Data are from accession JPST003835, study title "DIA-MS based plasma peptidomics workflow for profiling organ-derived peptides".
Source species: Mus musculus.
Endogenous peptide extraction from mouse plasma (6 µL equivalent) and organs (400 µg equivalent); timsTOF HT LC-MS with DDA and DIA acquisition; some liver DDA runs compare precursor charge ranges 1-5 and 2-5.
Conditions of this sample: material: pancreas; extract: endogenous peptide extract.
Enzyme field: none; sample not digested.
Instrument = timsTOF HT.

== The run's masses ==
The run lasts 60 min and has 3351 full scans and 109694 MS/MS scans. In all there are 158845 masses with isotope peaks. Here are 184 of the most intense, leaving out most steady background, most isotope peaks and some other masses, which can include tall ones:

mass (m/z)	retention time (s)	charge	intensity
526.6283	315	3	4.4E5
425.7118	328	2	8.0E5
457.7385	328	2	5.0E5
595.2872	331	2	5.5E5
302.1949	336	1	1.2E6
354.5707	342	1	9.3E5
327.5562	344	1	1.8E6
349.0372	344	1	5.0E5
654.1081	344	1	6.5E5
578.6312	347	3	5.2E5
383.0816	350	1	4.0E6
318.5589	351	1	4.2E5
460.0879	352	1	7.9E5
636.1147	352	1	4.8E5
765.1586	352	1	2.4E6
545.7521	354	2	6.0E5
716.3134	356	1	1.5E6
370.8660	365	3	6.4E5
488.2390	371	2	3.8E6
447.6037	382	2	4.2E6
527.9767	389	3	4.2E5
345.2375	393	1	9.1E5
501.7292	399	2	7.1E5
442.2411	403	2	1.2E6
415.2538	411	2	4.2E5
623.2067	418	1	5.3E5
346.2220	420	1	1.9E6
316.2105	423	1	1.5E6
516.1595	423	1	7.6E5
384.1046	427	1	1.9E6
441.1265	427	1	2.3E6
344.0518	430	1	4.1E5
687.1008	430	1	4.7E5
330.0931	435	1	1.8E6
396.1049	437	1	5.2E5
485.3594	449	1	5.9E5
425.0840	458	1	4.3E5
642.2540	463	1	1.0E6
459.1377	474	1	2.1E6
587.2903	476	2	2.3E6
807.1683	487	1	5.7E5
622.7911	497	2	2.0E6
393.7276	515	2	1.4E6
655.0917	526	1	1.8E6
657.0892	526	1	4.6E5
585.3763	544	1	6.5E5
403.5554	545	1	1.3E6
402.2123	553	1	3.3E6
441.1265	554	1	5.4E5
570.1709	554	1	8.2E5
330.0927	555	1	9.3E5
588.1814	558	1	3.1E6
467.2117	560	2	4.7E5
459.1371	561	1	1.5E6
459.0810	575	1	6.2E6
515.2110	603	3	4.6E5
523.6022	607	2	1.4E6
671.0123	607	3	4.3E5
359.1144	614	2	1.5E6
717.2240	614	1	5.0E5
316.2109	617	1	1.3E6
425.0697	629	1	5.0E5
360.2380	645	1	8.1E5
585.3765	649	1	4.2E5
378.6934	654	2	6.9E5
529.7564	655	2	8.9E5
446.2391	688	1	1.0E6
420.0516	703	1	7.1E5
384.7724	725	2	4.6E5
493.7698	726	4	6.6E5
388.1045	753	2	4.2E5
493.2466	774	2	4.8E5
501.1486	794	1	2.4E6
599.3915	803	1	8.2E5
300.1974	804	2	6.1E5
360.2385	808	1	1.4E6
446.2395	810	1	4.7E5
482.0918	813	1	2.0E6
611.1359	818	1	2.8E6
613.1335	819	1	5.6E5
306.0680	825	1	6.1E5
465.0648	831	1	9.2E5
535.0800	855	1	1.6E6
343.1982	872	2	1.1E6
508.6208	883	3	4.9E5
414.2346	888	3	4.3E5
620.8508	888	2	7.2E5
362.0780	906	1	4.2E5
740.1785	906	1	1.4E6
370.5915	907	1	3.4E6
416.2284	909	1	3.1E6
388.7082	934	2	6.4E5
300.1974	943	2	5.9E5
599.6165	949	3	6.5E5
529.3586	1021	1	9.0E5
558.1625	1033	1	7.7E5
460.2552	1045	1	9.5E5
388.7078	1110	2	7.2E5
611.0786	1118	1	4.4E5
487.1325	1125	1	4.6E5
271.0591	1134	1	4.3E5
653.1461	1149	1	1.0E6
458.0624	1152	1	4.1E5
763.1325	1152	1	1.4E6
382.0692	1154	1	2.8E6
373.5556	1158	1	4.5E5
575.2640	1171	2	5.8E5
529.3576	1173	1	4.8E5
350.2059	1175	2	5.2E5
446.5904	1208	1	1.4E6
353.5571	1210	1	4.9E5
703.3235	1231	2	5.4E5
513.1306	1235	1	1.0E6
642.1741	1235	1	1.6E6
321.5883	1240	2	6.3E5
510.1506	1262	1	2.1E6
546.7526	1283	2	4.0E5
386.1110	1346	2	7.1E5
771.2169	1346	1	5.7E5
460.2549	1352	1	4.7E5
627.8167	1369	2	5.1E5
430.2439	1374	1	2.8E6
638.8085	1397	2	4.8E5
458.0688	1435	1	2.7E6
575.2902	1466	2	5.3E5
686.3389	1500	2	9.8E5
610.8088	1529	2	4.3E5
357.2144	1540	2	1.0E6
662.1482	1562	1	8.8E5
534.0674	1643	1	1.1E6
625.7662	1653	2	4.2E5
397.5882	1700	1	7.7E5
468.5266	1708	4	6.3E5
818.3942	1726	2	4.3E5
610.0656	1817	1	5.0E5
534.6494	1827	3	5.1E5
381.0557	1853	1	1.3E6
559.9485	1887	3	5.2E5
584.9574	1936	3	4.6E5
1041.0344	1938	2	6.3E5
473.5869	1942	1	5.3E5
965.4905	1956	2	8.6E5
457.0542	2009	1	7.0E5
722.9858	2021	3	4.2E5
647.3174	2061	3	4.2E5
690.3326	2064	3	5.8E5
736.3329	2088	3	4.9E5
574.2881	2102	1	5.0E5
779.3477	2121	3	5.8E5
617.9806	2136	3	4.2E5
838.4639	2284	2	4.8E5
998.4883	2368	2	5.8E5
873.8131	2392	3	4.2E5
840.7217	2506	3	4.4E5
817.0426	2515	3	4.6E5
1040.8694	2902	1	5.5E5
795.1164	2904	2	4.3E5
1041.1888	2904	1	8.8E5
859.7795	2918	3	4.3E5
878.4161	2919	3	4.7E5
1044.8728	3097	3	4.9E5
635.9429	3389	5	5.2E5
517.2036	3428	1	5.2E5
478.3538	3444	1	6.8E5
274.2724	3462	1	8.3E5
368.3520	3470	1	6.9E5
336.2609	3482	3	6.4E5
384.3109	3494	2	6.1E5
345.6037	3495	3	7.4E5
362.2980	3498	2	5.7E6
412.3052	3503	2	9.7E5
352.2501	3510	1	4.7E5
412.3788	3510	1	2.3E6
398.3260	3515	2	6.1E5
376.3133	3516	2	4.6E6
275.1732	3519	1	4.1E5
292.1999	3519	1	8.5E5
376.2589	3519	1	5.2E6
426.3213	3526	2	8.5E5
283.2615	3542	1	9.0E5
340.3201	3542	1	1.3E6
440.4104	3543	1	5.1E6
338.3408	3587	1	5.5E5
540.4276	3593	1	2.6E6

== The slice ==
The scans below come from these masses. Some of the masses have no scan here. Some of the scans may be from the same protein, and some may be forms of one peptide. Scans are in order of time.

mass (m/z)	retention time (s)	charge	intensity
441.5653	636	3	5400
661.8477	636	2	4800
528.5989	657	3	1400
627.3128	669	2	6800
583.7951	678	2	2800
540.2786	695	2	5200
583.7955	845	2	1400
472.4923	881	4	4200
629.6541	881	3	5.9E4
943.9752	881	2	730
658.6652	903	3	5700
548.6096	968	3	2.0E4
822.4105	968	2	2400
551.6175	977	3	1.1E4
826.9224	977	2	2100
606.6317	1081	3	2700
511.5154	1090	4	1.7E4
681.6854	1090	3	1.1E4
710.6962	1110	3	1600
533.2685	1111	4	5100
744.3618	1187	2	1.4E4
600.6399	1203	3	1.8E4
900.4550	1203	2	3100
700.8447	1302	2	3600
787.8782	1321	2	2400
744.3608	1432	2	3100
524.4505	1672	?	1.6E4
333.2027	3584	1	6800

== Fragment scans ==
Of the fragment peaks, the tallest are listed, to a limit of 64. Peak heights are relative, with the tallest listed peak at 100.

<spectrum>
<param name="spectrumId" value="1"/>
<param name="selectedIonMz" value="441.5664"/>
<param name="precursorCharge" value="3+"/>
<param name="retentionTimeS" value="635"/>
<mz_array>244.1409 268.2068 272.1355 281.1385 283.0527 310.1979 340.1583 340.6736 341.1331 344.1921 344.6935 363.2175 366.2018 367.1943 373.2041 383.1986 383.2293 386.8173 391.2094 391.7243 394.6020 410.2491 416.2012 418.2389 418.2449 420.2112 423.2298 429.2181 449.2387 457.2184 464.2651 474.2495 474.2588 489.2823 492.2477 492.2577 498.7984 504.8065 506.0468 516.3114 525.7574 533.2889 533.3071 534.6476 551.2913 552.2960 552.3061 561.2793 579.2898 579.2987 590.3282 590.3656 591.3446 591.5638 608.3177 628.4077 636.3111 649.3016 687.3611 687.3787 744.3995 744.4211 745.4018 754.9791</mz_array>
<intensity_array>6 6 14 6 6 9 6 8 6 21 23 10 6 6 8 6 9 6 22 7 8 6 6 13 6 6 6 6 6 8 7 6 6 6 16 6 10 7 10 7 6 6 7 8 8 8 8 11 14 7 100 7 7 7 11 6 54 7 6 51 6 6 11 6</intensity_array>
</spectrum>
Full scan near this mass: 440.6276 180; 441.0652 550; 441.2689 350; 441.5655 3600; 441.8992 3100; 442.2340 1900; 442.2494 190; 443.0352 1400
Assignment: RSFTSGPGARISS
Chance of being right: 0.99
Could also be: none close
Peak assignments: [(533.31, "y5"), (590.33, "y6"), (687.38, "y7"), (344.19, "y7++"), (744.40, "y8"), (244.14, "b2"), (391.21, "b3"), (492.26, "b4"), (579.29, "b5"), (636.31, "b6"), (474.25, "b4-H2O"), (561.28, "b5-H2O"), (363.22, "a3"), (464.27, "a4"), (551.29, "a5"), (608.32, "a6")]

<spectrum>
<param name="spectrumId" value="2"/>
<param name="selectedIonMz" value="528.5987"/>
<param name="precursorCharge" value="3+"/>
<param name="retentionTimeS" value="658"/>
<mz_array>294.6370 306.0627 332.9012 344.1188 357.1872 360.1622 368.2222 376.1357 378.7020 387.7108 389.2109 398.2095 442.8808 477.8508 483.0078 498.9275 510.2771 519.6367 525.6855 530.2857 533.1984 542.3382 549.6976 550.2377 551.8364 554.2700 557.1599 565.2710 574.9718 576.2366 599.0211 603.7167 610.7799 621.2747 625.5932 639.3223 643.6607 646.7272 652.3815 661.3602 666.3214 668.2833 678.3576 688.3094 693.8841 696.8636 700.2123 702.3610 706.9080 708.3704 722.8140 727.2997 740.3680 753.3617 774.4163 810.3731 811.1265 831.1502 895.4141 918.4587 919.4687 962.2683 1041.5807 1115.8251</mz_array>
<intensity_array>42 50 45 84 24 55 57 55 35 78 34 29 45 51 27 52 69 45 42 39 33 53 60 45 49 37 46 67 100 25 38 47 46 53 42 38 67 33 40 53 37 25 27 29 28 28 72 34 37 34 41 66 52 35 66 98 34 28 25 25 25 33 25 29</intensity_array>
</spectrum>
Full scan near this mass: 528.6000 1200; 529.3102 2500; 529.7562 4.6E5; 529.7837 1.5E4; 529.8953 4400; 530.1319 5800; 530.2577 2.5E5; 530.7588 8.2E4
Assignment: SSRSFTSGPGARISSS
Chance of being right: 0.90
Could also be: none close
Peak assignments: [(774.42, "y8"), (387.71, "y8++"), (918.46, "y10"), (565.27, "b5"), (666.32, "b6"), (753.36, "b7"), (810.37, "b8"), (378.70, "y8-H2O++"), (740.37, "y15-NH3++"), (919.47, "y10 isotope")]

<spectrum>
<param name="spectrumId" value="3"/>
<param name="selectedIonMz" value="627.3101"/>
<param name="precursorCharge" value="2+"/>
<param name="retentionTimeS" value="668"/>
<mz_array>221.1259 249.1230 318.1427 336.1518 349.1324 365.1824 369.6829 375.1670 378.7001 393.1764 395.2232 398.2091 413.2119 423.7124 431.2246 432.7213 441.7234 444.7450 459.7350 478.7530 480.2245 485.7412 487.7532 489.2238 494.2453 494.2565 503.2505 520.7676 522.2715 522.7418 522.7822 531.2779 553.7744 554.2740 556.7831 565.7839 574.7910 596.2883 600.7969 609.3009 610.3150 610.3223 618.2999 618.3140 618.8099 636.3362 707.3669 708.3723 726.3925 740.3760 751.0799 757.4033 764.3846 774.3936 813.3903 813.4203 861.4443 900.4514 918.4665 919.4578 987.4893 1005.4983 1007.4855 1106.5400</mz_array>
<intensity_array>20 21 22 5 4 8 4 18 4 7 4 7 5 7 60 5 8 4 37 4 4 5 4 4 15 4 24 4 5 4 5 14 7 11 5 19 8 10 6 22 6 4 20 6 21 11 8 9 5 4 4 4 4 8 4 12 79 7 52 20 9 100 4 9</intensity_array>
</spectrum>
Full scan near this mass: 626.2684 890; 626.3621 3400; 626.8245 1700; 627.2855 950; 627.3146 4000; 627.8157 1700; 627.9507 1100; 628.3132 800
Assignment: FTSGPGARISSSS
Chance of being right: 0.99
Could also be: none close
Peak assignments: [(480.22, "y5"), (636.34, "y6"), (707.37, "y7"), (764.38, "y8"), (861.44, "y9"), (431.22, "y9++"), (918.47, "y10"), (459.74, "y10++"), (1005.50, "y11"), (503.25, "y11++"), (1106.54, "y12"), (553.77, "y12++"), (249.12, "b2"), (336.15, "b3"), (393.18, "b4"), (618.30, "b7"), (774.39, "b8"), (487.75, "b10++"), (531.28, "b11++"), (574.79, "b12++"), (349.13, "y4-H2O"), (618.31, "y6-H2O"), (900.45, "y10-H2O"), (987.49, "y11-H2O"), (494.25, "y11-H2O++"), (318.14, "b3-H2O"), (375.17, "b4-H2O"), (378.70, "b8-H2O++"), (478.75, "b10-H2O++"), (522.27, "b11-H2O++"), (565.78, "b12-H2O++"), (221.13, "a2"), (365.18, "a4")]

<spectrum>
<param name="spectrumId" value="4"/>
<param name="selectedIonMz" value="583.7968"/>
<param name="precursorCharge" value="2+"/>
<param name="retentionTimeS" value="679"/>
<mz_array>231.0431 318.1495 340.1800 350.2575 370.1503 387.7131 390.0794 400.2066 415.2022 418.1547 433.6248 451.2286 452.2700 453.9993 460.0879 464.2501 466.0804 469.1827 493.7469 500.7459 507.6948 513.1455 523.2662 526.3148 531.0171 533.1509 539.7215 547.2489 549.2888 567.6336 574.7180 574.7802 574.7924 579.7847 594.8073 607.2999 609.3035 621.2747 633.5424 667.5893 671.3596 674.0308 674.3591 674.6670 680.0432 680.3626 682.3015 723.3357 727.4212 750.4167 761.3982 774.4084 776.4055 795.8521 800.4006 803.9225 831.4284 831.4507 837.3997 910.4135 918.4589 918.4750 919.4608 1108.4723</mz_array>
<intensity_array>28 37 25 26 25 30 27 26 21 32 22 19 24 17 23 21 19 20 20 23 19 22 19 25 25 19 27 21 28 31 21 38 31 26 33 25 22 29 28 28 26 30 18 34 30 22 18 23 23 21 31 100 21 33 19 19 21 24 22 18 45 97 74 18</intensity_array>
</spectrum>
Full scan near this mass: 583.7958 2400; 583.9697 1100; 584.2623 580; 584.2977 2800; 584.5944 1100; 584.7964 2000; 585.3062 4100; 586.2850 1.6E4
Against scan 3, this peptide measures about 87.03 Da lighter. Shifted by that mass: that scan's y9 to 774.41 (y8 here), y10 to 831.43 (y9 here), y11 to 918.46 (y10 here).
Assignment: FTSGPGARISSS
Chance of being right: 0.90
Could also be: none close
Peak assignments: [(774.41, "y8"), (831.43, "y9"), (918.46, "y10"), (547.25, "b6"), (574.79, "prec-H2O++")]

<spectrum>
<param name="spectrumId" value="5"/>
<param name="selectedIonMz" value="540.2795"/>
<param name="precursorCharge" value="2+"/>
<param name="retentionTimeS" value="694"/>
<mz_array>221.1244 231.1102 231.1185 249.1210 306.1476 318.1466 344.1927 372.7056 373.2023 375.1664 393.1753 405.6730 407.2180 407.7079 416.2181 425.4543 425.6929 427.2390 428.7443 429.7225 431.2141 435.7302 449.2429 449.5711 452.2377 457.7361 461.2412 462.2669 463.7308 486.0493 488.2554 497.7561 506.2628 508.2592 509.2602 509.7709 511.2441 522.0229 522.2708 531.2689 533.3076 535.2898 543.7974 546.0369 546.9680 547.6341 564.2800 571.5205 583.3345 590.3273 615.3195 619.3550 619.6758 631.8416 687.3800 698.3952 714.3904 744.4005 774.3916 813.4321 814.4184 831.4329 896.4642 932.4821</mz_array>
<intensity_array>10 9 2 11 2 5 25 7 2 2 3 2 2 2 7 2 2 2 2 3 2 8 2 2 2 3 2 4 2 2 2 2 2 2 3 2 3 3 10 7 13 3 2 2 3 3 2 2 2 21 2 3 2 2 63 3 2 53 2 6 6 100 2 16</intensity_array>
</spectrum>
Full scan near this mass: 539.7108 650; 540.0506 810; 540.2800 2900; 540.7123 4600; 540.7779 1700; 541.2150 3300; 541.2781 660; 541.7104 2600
Compared with scan 4, the neutral mass is about 87.03 Da lighter. Moved by the same mass: that scan's y8 to 687.38 (y7 here), y9 to 744.40 (y8 here), y10 to 831.43 (y9 here).
Assignment: FTSGPGARISS
Chance of being right: 0.99
Could also be: none close
Peak assignments: [(462.27, "y4"), (533.31, "y5"), (590.33, "y6"), (687.38, "y7"), (344.19, "y7++"), (744.40, "y8"), (372.71, "y8++"), (831.43, "y9"), (416.22, "y9++"), (932.48, "y10"), (249.12, "b2"), (393.18, "b4"), (774.39, "b8"), (813.43, "y9-H2O"), (407.22, "y9-H2O++"), (407.71, "y9-NH3++"), (457.74, "y10-H2O++"), (231.11, "b2-H2O"), (318.15, "b3-H2O"), (375.17, "b4-H2O"), (435.73, "b9-NH3++"), (531.27, "prec-H2O++")]

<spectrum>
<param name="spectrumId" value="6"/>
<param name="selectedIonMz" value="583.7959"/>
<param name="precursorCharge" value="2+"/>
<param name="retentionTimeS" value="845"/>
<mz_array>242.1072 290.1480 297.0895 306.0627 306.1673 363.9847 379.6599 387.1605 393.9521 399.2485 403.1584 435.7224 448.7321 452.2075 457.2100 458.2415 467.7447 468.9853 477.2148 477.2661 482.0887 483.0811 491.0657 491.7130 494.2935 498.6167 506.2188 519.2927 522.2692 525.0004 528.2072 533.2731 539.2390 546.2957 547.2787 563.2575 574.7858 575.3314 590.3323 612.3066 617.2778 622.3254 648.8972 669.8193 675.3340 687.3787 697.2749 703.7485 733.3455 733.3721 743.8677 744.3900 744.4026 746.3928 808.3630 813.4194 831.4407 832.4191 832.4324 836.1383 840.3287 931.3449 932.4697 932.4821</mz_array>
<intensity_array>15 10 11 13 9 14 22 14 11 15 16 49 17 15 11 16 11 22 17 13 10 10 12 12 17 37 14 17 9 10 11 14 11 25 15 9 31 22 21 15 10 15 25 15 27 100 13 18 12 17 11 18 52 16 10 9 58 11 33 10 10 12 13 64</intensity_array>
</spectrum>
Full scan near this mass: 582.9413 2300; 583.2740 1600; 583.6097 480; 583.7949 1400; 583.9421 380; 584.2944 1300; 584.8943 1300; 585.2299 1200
Compared with scan 5, the neutral mass is about 87.03 Da heavier. Recurring here: scan 5's y6, y7, y8, y9 and y10.
Assignment: SFTSGPGARISS
Chance of being right: 0.99
Could also be: none close
Peak assignments: [(306.17, "y3"), (590.33, "y6"), (687.38, "y7"), (744.40, "y8"), (831.44, "y9"), (932.48, "y10"), (813.42, "y9-H2O"), (522.27, "b11-H2O++"), (574.79, "prec-H2O++")]

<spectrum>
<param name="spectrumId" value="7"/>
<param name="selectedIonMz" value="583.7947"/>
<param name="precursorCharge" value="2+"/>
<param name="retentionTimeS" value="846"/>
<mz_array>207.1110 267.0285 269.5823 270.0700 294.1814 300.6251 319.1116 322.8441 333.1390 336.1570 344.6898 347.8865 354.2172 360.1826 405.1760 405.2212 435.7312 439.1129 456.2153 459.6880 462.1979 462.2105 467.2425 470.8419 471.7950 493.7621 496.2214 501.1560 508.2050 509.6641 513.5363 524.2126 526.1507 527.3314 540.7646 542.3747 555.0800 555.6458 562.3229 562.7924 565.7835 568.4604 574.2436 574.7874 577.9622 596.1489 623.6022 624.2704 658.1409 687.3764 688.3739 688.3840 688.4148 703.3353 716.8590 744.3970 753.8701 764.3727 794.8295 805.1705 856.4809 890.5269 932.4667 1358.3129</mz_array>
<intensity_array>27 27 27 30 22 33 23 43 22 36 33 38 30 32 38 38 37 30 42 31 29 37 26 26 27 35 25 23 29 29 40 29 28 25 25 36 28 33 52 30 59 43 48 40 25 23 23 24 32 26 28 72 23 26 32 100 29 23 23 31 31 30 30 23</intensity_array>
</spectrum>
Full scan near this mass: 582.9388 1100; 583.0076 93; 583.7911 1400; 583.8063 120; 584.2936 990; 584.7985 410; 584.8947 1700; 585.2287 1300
Same precursor as scan 6 and at about the same time. Recurring here: scan 6's y7, y8 and y10.
Assignment: SFTSGPGARISS
Chance of being right: 0.90
Could also be: none close
Peak assignments: [(687.38, "y7"), (744.40, "y8"), (932.47, "y10"), (336.16, "b3"), (405.18, "b4-H2O"), (462.20, "b5-H2O"), (207.11, "a2"), (574.79, "prec-H2O++")]

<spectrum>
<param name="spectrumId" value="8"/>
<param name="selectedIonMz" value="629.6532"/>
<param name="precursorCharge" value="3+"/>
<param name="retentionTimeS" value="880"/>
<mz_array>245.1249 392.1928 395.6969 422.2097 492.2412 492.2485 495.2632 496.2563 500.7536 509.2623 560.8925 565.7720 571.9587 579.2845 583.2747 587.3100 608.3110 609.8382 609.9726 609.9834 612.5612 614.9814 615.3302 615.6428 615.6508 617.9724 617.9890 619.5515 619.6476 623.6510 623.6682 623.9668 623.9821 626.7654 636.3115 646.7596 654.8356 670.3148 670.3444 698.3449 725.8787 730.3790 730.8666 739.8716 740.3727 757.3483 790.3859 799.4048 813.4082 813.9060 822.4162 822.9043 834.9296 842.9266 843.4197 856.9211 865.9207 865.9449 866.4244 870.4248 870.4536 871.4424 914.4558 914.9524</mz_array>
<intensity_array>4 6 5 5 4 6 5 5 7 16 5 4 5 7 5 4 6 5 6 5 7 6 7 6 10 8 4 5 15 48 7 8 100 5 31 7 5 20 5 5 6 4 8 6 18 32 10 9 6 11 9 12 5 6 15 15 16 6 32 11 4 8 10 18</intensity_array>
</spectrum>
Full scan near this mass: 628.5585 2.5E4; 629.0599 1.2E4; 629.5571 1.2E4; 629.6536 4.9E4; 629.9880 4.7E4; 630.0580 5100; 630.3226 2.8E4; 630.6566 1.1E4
Against scan 1, the neutral mass is about 564.26 Da heavier. The peaks in common include that scan's b4, b5 and b6.
Assignment: RSFTSGPGARISSSSFSR
Chance of being right: 0.99
Could also be: none close
Peak assignments: [(496.26, "y4"), (583.27, "y5"), (670.31, "y6"), (757.35, "y7"), (870.42, "y8"), (654.84, "y13++"), (698.34, "y14++"), (822.42, "y16++"), (865.92, "y17++"), (492.25, "b4"), (579.28, "b5"), (636.31, "b6"), (790.39, "b8"), (395.70, "b8++"), (509.26, "b10++"), (739.87, "b15++"), (813.41, "b16++"), (856.92, "b17++"), (245.12, "y2-NH3"), (392.19, "y3-NH3"), (740.37, "y15-NH3++"), (813.91, "y16-NH3++"), (843.42, "b9-H2O"), (422.21, "b9-H2O++"), (500.75, "b10-NH3++"), (730.87, "b15-H2O++"), (608.31, "a6"), (623.65, "prec-H2O+++"), (623.98, "prec-NH3+++"), (866.42, "y17++ isotope")]

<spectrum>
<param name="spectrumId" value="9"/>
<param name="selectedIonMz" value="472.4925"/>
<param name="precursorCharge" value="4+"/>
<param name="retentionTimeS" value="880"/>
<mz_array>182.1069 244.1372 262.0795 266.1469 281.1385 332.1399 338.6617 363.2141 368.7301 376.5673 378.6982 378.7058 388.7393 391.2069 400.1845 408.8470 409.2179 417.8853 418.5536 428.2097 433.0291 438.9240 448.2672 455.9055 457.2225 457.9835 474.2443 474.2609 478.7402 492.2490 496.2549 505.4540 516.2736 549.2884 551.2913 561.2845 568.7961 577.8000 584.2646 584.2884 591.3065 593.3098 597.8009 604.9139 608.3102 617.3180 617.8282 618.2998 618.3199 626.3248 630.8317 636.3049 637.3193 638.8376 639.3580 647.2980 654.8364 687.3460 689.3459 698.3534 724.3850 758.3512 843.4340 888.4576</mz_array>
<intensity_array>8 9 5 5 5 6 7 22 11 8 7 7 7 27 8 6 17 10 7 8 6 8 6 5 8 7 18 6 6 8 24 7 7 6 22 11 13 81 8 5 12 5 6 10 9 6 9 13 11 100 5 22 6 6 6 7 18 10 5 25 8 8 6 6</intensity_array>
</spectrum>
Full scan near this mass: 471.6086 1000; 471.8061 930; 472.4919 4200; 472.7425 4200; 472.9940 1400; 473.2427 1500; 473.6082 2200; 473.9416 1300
The same neutral mass as scan 8, in a different charge state and at about the same time. Recurring here: that scan's b4, b6, y4, y13++ and y14++.
Assignment: RSFTSGPGARISSSSFSR
Chance of being right: 0.99
Could also be: none close
Peak assignments: [(409.22, "y3"), (496.25, "y4"), (549.29, "y10++"), (577.80, "y11++"), (626.32, "y12++"), (417.89, "y12+++"), (654.84, "y13++"), (698.35, "y14++"), (244.14, "b2"), (391.21, "b3"), (492.25, "b4"), (636.30, "b6"), (568.80, "y11-H2O++"), (617.32, "y12-H2O++"), (689.35, "y14-H2O++"), (474.24, "b4-H2O"), (561.28, "b5-H2O"), (281.14, "b5-H2O++"), (618.30, "b6-H2O"), (687.35, "b14-H2O++"), (363.21, "a3"), (608.31, "a6")]

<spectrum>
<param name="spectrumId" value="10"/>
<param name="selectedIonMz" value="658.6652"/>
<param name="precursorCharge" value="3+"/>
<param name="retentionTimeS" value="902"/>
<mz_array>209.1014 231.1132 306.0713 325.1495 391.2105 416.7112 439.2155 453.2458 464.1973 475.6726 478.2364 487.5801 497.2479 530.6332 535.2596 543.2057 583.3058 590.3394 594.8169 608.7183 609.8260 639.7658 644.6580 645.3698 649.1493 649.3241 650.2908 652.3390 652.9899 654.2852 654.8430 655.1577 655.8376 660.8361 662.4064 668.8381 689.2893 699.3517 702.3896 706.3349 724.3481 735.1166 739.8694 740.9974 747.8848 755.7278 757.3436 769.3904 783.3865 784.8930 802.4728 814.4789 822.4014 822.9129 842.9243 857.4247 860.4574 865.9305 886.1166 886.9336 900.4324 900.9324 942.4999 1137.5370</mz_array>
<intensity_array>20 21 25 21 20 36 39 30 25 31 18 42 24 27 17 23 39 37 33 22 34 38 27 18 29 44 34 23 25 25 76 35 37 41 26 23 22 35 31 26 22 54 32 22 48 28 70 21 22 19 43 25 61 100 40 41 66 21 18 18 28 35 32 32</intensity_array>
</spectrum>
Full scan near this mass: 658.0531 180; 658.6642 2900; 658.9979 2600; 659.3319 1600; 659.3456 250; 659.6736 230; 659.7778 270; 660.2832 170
Relative to scan 8, the neutral mass is about 87.04 Da heavier. Recurring here: scan 8's y7, y13++, y16++ and y17++. Moved by the same mass, divided by the ion's charge: that scan's b8++ to 439.22 (b9++ here), b15++ to 783.39 (b16++ here), b17++ to 900.43 (b18++ here).
Assignment: SRSFTSGPGARISSSSFSR
Chance of being right: 0.99
Could also be: none close
Peak assignments: [(757.34, "y7"), (654.84, "y13++"), (822.40, "y16++"), (865.93, "y17++"), (478.24, "b4"), (439.22, "b9++"), (739.87, "b15++"), (783.39, "b16++"), (900.43, "b18++"), (391.21, "y3-H2O"), (857.42, "y17-NH3++"), (231.11, "b4-NH3++"), (325.15, "b6-NH3++"), (652.99, "prec-NH3+++"), (900.93, "b18++ isotope")]

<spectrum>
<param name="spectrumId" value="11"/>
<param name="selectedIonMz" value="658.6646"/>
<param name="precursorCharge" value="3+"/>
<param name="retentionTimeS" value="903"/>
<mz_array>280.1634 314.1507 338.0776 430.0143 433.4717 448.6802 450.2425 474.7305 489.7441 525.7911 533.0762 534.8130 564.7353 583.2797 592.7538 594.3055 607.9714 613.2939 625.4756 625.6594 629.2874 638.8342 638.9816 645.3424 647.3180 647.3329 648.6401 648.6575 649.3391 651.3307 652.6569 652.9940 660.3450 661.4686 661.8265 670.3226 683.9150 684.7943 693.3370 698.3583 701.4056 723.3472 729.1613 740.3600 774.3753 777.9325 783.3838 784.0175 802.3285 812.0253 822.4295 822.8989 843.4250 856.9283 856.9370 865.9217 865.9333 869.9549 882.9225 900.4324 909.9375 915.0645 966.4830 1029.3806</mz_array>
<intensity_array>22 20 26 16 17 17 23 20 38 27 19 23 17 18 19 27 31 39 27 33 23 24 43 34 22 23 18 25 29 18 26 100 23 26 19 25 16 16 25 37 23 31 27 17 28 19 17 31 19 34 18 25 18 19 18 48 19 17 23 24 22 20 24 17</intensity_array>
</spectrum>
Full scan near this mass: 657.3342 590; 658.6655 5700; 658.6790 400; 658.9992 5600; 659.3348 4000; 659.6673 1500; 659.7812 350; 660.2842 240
Same precursor as scan 10 and at about the same time. Shared peaks include scan 10's b16++, b18++ and y17++.
Assignment: SRSFTSGPGARISSSSFSR
Chance of being right: 0.99
Could also be: none close
Peak assignments: [(583.28, "y5"), (670.32, "y6"), (698.36, "y14++"), (865.92, "y17++"), (723.35, "b7"), (474.73, "b10++"), (783.38, "b16++"), (856.93, "b17++"), (900.43, "b18++"), (740.36, "y15-NH3++"), (314.15, "b3-NH3"), (774.38, "b16-H2O++"), (652.66, "prec-H2O+++"), (652.99, "prec-NH3+++")]

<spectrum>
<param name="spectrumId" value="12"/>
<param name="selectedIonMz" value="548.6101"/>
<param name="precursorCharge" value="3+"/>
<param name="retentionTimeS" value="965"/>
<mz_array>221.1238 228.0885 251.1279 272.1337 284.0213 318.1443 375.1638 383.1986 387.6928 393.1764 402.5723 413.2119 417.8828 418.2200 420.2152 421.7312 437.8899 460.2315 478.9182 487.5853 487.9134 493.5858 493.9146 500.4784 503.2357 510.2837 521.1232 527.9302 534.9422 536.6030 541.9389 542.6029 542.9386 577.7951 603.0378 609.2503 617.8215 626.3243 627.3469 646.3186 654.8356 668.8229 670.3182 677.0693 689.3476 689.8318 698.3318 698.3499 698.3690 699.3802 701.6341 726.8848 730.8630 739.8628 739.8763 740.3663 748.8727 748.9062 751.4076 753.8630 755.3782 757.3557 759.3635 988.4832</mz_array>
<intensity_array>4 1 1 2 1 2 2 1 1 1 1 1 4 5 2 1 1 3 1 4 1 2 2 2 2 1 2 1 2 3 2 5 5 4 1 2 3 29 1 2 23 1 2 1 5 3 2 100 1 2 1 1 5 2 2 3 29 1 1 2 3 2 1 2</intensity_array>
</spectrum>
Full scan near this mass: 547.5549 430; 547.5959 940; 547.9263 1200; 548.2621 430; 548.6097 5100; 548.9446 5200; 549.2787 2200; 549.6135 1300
Relative to scan 8, this peptide measures about 243.13 Da lighter. Recurring here: that scan's y6, y7, y13++ and y14++. Moved by the same mass, divided by the ion's charge: that scan's b6 to 393.18 (b4 here), b10++ to 387.69 (b8++ here).
Assignment: FTSGPGARISSSSFSR
Chance of being right: 0.99
Could also be: none close
Peak assignments: [(670.32, "y6"), (757.36, "y7"), (577.80, "y11++"), (626.32, "y12++"), (654.84, "y13++"), (698.35, "y14++"), (748.87, "y15++"), (393.18, "b4"), (387.69, "b8++"), (617.82, "y12-NH3++"), (646.32, "y13-NH3++"), (689.35, "y14-H2O++"), (689.83, "y14-NH3++"), (739.88, "y15-H2O++"), (740.37, "y15-NH3++"), (318.14, "b3-H2O"), (375.16, "b4-H2O"), (542.60, "prec-H2O+++"), (542.94, "prec-NH3+++")]

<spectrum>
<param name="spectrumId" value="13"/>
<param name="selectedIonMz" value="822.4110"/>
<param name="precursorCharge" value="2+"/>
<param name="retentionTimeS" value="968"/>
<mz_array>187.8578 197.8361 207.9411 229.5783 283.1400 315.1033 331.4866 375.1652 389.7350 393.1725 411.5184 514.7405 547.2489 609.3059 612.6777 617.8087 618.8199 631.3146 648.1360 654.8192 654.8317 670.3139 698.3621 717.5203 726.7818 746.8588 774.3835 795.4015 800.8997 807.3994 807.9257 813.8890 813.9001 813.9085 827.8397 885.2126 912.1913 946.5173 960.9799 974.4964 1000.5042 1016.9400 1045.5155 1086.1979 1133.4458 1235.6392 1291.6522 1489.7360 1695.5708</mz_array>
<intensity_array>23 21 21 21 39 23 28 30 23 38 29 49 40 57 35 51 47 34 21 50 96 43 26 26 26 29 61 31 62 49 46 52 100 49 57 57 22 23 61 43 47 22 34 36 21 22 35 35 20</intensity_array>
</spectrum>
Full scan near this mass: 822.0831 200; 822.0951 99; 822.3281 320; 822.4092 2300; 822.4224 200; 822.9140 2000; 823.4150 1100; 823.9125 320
The same neutral mass as scan 12, in a different charge state and at about the same time. The peaks in common include that scan's b4, y6 and y13++.
Assignment: FTSGPGARISSSSFSR
Chance of being right: 0.90
Could also be: none close
Peak assignments: [(670.31, "y6"), (654.83, "y13++"), (393.17, "b4"), (547.25, "b6"), (774.38, "b8"), (974.50, "b10"), (617.81, "y12-NH3++"), (1291.65, "y13-NH3"), (375.17, "b4-H2O"), (609.31, "b13-H2O++"), (813.90, "prec-NH3++"), (283.14, "int(GPGA)")]

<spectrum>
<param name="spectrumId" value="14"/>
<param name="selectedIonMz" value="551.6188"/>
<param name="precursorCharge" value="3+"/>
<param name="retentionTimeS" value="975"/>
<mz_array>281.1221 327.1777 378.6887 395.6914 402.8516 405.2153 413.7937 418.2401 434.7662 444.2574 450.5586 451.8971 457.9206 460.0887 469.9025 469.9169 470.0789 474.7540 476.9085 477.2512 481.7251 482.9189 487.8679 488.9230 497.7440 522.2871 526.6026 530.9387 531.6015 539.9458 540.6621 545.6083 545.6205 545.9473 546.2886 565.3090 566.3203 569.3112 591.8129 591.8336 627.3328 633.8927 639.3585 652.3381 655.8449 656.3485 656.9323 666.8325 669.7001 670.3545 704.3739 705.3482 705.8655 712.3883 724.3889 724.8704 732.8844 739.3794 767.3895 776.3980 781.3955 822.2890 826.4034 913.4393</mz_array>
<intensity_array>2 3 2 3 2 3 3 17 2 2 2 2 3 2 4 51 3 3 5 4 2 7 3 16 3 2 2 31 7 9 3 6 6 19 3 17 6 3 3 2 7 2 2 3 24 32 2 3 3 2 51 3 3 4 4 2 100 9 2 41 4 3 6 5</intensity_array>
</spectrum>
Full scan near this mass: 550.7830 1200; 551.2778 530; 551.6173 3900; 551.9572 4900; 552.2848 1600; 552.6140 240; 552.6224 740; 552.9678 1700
Assignment: TSGPGARISSSSFSRVG
Chance of being right: 0.99
Could also be: none close
Peak assignments: [(418.24, "y4"), (565.31, "y5"), (652.34, "y6"), (739.38, "y7"), (826.40, "y8"), (913.44, "y9"), (591.81, "y11++"), (655.84, "y13++"), (704.37, "y14++"), (469.92, "y14+++"), (732.88, "y15++"), (488.92, "y15+++"), (776.40, "y16++"), (627.33, "b7"), (767.39, "y16-H2O++"), (405.22, "b9-H2O++"), (545.61, "prec-H2O+++"), (545.95, "prec-NH3+++"), (444.26, "int(RISS)"), (656.35, "y13++ isotope")]

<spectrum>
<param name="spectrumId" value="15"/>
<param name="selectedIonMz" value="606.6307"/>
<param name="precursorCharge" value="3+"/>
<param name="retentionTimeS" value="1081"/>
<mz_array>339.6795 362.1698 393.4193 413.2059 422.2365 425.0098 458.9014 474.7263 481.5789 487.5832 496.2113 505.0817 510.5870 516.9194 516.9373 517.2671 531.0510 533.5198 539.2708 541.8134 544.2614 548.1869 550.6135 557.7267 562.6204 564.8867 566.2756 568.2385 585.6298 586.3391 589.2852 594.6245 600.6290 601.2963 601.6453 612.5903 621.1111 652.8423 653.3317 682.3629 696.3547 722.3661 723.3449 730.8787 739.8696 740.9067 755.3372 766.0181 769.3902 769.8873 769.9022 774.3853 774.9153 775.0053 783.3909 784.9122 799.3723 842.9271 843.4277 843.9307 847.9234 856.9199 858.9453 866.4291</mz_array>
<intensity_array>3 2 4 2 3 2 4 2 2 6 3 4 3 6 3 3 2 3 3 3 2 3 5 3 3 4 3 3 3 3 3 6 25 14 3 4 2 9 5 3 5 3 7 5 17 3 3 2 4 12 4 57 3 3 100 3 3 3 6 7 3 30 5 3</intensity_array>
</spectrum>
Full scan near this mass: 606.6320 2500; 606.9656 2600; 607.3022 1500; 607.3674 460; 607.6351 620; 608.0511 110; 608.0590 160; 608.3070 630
Relative to scan 11, the neutral mass is about 156.10 Da lighter. Shared peaks include that scan's b7, b10++, b16++ and b17++.
Assignment: SRSFTSGPGARISSSSFS
Chance of being right: 0.90
Could also be: none close
Peak assignments: [(723.34, "b7"), (362.17, "b7++"), (474.73, "b10++"), (652.84, "b13++"), (696.35, "b14++"), (739.87, "b15++"), (783.39, "b16++"), (856.92, "b17++"), (496.21, "y5-H2O"), (539.27, "y11-H2O++"), (544.26, "b11-NH3++"), (730.88, "b15-H2O++"), (774.39, "b16-H2O++"), (847.92, "b17-H2O++"), (600.63, "prec-H2O+++")]

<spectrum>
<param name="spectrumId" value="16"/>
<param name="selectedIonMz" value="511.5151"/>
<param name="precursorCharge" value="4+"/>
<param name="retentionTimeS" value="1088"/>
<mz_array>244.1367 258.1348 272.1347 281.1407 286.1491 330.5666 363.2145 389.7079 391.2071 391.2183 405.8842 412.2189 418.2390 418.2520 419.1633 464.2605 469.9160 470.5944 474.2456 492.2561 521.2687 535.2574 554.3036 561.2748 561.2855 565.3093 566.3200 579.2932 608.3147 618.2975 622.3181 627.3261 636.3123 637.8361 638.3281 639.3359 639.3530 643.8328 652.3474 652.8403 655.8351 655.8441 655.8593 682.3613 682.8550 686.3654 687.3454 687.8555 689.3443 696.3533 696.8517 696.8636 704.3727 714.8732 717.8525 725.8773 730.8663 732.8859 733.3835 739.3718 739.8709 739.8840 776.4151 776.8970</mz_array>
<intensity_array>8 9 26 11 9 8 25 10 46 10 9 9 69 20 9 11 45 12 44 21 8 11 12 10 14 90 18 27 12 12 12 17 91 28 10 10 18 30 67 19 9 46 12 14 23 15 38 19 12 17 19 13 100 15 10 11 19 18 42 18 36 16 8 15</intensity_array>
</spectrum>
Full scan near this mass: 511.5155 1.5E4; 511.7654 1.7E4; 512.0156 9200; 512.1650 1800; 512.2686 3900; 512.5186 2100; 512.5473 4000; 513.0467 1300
Against scan 9, this peptide measures about 156.09 Da heavier. Recurring here: scan 9's b2, b3, b4 and b6. Shifted by that mass, divided by the ion's charge: scan 9's y3 to 565.31 (y5 here), y4 to 652.35 (y6 here), y10++ to 627.33 (y12++ here), y11++ to 655.84 (y13++ here), y12++ to 704.37 (y14++ here).
Assignment: RSFTSGPGARISSSSFSRVG
Chance of being right: 0.99
Could also be: none close
Peak assignments: [(418.24, "y4"), (565.31, "y5"), (652.35, "y6"), (739.37, "y7"), (627.33, "y12++"), (655.84, "y13++"), (704.37, "y14++"), (469.92, "y14+++"), (732.89, "y15++"), (244.14, "b2"), (391.21, "b3"), (492.26, "b4"), (579.29, "b5"), (636.31, "b6"), (652.84, "b13++"), (696.35, "b14++"), (739.87, "b15++"), (474.25, "b4-H2O"), (561.27, "b5-H2O"), (281.14, "b5-H2O++"), (618.30, "b6-H2O"), (643.83, "b13-H2O++"), (687.35, "b14-H2O++"), (730.87, "b15-H2O++"), (363.21, "a3"), (464.26, "a4"), (608.31, "a6"), (696.85, "b14++ isotope")]

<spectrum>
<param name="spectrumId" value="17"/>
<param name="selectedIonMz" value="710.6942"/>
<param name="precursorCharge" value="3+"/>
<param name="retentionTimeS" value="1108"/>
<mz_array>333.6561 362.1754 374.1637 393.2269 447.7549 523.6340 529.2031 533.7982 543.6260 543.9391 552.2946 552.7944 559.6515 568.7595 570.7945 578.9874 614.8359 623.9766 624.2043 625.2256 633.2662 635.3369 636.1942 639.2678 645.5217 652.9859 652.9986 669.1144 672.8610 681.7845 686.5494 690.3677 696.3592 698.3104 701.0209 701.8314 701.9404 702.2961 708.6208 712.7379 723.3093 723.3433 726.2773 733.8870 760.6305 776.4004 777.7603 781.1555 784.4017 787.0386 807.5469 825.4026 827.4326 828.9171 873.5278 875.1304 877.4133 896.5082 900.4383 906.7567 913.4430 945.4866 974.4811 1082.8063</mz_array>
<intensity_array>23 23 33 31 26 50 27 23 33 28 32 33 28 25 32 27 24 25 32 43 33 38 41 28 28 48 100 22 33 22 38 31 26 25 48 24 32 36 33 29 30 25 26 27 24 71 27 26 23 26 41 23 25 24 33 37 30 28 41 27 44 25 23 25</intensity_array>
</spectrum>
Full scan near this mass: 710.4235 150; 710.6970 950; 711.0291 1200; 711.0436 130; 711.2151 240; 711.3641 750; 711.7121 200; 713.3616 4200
Against scan 16, the neutral mass is about 87.03 Da heavier. Moved by the same mass, divided by the ion's charge: scan 16's b6 to 723.34 (b7 here), b13++ to 696.36 (b14++ here), y15++ to 776.40 (y16++ here).
Assignment: SRSFTSGPGARISSSSFSRVG
Chance of being right: 0.90
Could also be: none close
Peak assignments: [(913.44, "y9"), (776.40, "y16++"), (723.34, "b7"), (362.18, "b7++"), (877.41, "b9"), (696.36, "b14++"), (900.44, "b18++")]

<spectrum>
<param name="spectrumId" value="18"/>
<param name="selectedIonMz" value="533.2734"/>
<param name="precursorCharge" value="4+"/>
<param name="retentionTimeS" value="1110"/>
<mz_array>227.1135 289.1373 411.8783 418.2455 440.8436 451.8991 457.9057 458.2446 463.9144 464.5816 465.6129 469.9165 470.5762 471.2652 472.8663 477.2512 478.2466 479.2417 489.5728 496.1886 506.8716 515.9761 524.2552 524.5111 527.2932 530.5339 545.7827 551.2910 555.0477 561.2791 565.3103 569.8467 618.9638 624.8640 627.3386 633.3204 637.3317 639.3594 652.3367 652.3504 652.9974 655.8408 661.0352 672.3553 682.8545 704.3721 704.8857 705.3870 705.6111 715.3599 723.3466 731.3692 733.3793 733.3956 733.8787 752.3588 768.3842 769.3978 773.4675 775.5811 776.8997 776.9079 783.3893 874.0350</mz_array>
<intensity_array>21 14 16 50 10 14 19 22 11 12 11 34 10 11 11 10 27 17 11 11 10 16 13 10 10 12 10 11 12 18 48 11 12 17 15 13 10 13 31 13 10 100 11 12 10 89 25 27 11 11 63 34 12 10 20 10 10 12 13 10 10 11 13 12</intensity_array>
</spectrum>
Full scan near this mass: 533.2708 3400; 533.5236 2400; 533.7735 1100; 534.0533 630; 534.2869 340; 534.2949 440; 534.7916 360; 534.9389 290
Compared with scan 16, the neutral mass is about 87.03 Da heavier. Recurring here: that scan's y4, y5, y6, y12++, y13++, y14++ and y14+++. Moved by the same mass, divided by the ion's charge: that scan's b3 to 478.25 (b4 here), b6 to 723.35 (b7 here), b15++ to 783.39 (b16++ here).
Assignment: SRSFTSGPGARISSSSFSRVG
Chance of being right: 0.90
Could also be: none close
Peak assignments: [(418.25, "y4"), (565.31, "y5"), (652.34, "y6"), (627.34, "y12++"), (655.84, "y13++"), (704.37, "y14++"), (469.92, "y14+++"), (478.25, "b4"), (723.35, "b7"), (464.58, "b14+++"), (783.39, "b16++"), (227.11, "b2-NH3"), (561.28, "b5-H2O"), (731.37, "b15-NH3++")]

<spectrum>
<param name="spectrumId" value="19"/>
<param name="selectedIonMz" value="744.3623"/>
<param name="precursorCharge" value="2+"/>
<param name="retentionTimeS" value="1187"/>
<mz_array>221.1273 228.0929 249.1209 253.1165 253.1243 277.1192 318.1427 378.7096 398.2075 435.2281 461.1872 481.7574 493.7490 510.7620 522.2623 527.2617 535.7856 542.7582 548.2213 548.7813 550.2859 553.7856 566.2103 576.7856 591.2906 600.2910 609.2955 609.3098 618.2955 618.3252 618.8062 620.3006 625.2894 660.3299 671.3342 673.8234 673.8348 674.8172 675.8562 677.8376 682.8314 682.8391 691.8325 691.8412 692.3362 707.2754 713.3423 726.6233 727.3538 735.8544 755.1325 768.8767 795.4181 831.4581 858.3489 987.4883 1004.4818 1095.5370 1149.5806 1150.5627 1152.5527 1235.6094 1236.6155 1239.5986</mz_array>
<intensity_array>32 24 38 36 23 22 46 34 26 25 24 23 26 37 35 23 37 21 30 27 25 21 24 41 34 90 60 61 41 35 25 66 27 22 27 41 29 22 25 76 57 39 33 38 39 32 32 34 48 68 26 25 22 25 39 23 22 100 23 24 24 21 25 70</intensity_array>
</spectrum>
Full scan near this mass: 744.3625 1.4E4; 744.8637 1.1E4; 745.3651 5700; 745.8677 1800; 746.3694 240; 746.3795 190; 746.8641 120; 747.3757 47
Relative to scan 3, this peptide measures about 234.10 Da heavier. The peaks in common include scan 3's b2 and b7. Shifted by that mass, divided by the ion's charge: that scan's b12++ to 691.84 (b14++ here), y9 to 1095.54 (y11 here), y10 to 1152.55 (y12 here), y10++ to 576.79 (y12++ here), y11 to 1239.60 (y13 here).
Assignment: FTSGPGARISSSSFS
Chance of being right: 0.90
Could also be: none close
Peak assignments: [(253.12, "y2"), (1095.54, "y11"), (1152.55, "y12"), (576.79, "y12++"), (1239.60, "y13"), (620.30, "y13++"), (249.12, "b2"), (618.30, "b7"), (1235.61, "b13"), (691.84, "b14++"), (318.14, "b3-H2O"), (435.23, "b9-H2O++"), (522.26, "b11-H2O++"), (609.30, "b13-H2O++"), (682.83, "b14-H2O++"), (221.13, "a2"), (735.85, "prec-NH3++"), (1236.62, "b13 isotope")]

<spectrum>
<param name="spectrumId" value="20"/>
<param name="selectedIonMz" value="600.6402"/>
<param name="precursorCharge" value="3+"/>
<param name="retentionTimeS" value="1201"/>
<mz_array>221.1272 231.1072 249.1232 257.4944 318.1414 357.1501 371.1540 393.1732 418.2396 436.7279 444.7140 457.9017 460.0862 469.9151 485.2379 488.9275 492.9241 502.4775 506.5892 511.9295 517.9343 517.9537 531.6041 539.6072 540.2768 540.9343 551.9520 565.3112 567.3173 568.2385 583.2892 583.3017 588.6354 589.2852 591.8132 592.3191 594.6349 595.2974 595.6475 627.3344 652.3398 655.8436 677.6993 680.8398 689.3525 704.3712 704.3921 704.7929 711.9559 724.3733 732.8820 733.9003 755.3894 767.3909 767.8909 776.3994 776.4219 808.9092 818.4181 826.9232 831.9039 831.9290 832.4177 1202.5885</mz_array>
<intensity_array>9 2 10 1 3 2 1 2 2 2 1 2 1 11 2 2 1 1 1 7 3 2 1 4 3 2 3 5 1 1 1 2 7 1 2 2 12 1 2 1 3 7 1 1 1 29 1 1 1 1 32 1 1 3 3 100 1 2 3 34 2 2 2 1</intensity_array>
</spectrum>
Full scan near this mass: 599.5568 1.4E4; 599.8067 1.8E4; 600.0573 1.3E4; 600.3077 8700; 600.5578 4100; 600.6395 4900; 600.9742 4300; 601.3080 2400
Compared with scan 14, this peptide measures about 147.06 Da heavier. Shared peaks include that scan's y4, y5, y6, y11++, y13++, y14++, y15++ and y16++.
Assignment: FTSGPGARISSSSFSRVG
Chance of being right: 0.99
Could also be: none close
Peak assignments: [(418.24, "y4"), (565.31, "y5"), (652.34, "y6"), (591.81, "y11++"), (627.33, "y12++"), (655.84, "y13++"), (704.37, "y14++"), (732.88, "y15++"), (776.40, "y16++"), (517.93, "y16+++"), (826.92, "y17++"), (249.12, "b2"), (393.17, "b4"), (583.30, "y11-NH3++"), (724.37, "y15-NH3++"), (767.39, "y16-H2O++"), (767.89, "y16-NH3++"), (818.42, "y17-NH3++"), (318.14, "b3-H2O"), (221.13, "a2"), (594.63, "prec-H2O+++"), (592.32, "y11++ isotope")]

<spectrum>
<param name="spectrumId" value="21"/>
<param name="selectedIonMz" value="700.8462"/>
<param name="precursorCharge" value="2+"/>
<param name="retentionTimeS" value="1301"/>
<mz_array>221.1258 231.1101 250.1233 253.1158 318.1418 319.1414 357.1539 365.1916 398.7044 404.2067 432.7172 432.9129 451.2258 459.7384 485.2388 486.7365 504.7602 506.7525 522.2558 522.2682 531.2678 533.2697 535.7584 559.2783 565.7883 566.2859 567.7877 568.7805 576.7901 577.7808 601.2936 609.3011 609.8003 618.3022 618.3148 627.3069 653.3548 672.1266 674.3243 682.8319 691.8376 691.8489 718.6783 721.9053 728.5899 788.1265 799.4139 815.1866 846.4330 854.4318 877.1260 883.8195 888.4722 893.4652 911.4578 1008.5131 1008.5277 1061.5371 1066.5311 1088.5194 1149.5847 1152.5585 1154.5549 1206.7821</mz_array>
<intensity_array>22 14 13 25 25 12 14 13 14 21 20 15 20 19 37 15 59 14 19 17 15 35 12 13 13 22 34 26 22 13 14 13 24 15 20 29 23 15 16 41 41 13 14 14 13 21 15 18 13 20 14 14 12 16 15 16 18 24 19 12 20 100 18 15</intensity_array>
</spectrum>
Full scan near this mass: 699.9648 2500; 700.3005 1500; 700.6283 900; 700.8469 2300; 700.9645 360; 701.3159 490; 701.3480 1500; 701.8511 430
Relative to scan 19, the neutral mass is about 87.03 Da lighter. Shifted by that mass, divided by the ion's charge: scan 19's y11 to 1008.51 (y10 here), y12++ to 533.27 (y11++ here), y13 to 1152.56 (y12 here), y13++ to 576.79 (y12++ here).
Assignment: FTSGPGARISSSSF
Chance of being right: 0.99
Could also be: none close
Peak assignments: [(253.12, "y2"), (627.31, "y6"), (854.43, "y8"), (911.46, "y9"), (1008.51, "y10"), (504.76, "y10++"), (533.27, "y11++"), (1152.56, "y12"), (576.79, "y12++"), (1061.54, "b11"), (531.27, "b11++"), (618.30, "b13++"), (893.47, "y9-H2O"), (567.79, "y12-H2O++"), (231.11, "b2-H2O"), (318.14, "b3-H2O"), (522.27, "b11-H2O++"), (565.79, "b12-H2O++"), (566.29, "b12-NH3++"), (609.30, "b13-H2O++"), (609.80, "b13-NH3++"), (221.13, "a2"), (691.84, "prec-H2O++")]

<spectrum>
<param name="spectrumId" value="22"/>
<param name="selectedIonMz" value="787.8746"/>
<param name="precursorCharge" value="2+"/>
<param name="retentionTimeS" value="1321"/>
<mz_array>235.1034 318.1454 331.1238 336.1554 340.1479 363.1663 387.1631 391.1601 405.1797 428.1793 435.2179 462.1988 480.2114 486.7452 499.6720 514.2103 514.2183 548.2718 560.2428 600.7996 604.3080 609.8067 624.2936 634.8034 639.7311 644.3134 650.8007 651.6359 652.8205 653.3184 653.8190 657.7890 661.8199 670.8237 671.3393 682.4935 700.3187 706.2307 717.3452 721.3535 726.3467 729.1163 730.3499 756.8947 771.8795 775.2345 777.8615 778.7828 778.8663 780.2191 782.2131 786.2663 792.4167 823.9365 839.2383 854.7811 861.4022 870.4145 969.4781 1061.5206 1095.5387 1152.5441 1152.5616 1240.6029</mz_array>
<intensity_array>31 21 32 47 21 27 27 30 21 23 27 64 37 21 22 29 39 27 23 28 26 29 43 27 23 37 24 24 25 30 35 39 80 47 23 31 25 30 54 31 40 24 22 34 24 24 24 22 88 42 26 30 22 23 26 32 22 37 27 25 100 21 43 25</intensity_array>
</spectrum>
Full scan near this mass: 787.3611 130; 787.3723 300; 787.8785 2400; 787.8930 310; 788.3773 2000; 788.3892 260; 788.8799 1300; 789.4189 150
Against scan 19, this peptide measures about 87.02 Da heavier. The peaks in common include scan 19's y11 and y12. Moved by the same mass: that scan's y2 to 340.15 (y3 here).
Assignment: SFTSGPGARISSSSFS
Chance of being right: 0.99
Could also be: none close
Peak assignments: [(340.15, "y3"), (514.22, "y5"), (870.41, "y8"), (1095.54, "y11"), (548.27, "y11++"), (1152.56, "y12"), (670.82, "y14++"), (235.10, "b2"), (336.16, "b3"), (480.21, "b5"), (1061.52, "b11"), (661.82, "b14++"), (318.15, "b3-H2O"), (405.18, "b4-H2O"), (462.20, "b5-H2O"), (652.82, "b14-H2O++"), (653.32, "b14-NH3++"), (726.35, "b15-H2O++"), (778.87, "prec-H2O++"), (653.82, "b14-NH3++ isotope")]

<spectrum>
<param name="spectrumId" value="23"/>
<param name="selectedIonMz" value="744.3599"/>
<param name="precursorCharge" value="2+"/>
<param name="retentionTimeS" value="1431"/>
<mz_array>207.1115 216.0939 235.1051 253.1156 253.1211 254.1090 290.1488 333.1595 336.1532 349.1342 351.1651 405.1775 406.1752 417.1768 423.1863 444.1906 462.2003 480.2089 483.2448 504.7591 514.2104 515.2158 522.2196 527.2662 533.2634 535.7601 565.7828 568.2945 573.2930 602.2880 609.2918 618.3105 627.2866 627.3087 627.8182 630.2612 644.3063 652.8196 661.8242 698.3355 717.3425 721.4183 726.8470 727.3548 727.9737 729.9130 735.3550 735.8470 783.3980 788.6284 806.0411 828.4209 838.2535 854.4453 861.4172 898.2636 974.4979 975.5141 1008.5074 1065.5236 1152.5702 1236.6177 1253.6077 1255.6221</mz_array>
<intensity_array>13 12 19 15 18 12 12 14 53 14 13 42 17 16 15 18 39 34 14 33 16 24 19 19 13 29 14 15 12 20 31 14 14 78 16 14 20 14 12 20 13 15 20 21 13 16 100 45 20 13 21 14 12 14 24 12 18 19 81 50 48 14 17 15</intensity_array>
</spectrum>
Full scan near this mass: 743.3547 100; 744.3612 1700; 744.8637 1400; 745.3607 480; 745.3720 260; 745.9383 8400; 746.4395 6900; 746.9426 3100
Compared with scan 21, this peptide measures about 87.03 Da heavier. Shared peaks include scan 21's y2, y6, y8, y10, y10++, y11++ and y12. Moved by the same mass, divided by the ion's charge: that scan's b13++ to 661.82 (b14++ here).
Assignment: SFTSGPGARISSSSF
Chance of being right: 0.99
Could also be: none close
Peak assignments: [(253.12, "y2"), (514.21, "y5"), (627.31, "y6"), (783.40, "y7"), (854.45, "y8"), (1008.51, "y10"), (504.76, "y10++"), (1065.52, "y11"), (533.26, "y11++"), (1152.57, "y12"), (1253.61, "y13"), (235.11, "b2"), (336.15, "b3"), (423.19, "b4"), (480.21, "b5"), (861.42, "b9"), (974.50, "b10"), (618.31, "b13++"), (661.82, "b14++"), (609.29, "y6-H2O"), (405.18, "b4-H2O"), (462.20, "b5-H2O"), (565.78, "b12-H2O++"), (652.82, "b14-H2O++"), (207.11, "a2"), (735.36, "prec-H2O++"), (735.85, "prec-NH3++"), (349.13, "int(SSSS)")]

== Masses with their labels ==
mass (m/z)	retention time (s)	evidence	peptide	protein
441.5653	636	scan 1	RSFTSGPGARISS	Krt8 (or a close relative)
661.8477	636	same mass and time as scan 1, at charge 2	RSFTSGPGARISS	Krt8 (or a close relative)
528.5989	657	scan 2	SSRSFTSGPGARISSS	Krt8 (or a close relative)
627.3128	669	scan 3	FTSGPGARISSSS	Krt8 (or a close relative)
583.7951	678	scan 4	FTSGPGARISSS	Krt8 (or a close relative)
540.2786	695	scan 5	FTSGPGARISS	Krt8 (or a close relative)
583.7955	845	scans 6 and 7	SFTSGPGARISS	Krt8 (or a close relative)
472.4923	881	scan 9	RSFTSGPGARISSSSFSR	Krt8 (or a close relative)
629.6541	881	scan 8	RSFTSGPGARISSSSFSR	Krt8 (or a close relative)
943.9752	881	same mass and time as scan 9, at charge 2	RSFTSGPGARISSSSFSR	Krt8 (or a close relative)
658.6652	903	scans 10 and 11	SRSFTSGPGARISSSSFSR	Krt8 (or a close relative)
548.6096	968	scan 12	FTSGPGARISSSSFSR	Krt8 (or a close relative)
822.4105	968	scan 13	FTSGPGARISSSSFSR	Krt8 (or a close relative)
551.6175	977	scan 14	TSGPGARISSSSFSRVG	Krt8 (or a close relative)
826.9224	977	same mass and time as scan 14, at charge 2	TSGPGARISSSSFSRVG	Krt8 (or a close relative)
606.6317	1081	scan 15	SRSFTSGPGARISSSSFS	Krt8 (or a close relative)
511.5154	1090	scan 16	RSFTSGPGARISSSSFSRVG	Krt8 (or a close relative)
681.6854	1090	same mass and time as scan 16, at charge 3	RSFTSGPGARISSSSFSRVG	Krt8 (or a close relative)
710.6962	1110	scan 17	SRSFTSGPGARISSSSFSRVG	Krt8 (or a close relative)
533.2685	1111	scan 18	SRSFTSGPGARISSSSFSRVG	Krt8 (or a close relative)
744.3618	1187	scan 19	FTSGPGARISSSSFS	Krt8 (or a close relative)
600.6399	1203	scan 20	FTSGPGARISSSSFSRVG	Krt8 (or a close relative)
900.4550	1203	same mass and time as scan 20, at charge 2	FTSGPGARISSSSFSRVG	Krt8 (or a close relative)
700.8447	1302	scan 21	FTSGPGARISSSSF	Krt8 (or a close relative)
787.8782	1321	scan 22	SFTSGPGARISSSSFS	Krt8 (or a close relative)
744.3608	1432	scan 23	SFTSGPGARISSSSF	Krt8 (or a close relative)
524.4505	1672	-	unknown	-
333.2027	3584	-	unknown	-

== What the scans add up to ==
- Scans 1, 2, 3, 4, 5, 6, 7, 8, 9, 10, 11, 12, 13, 14, 15, 16, 17, 18, 19, 20, 21, 22 and 23: 18 peptides of Keratin, type II cytoskeletal 8 (Krt8, P11679). These scans cover residues 21-42 of its 490 residues.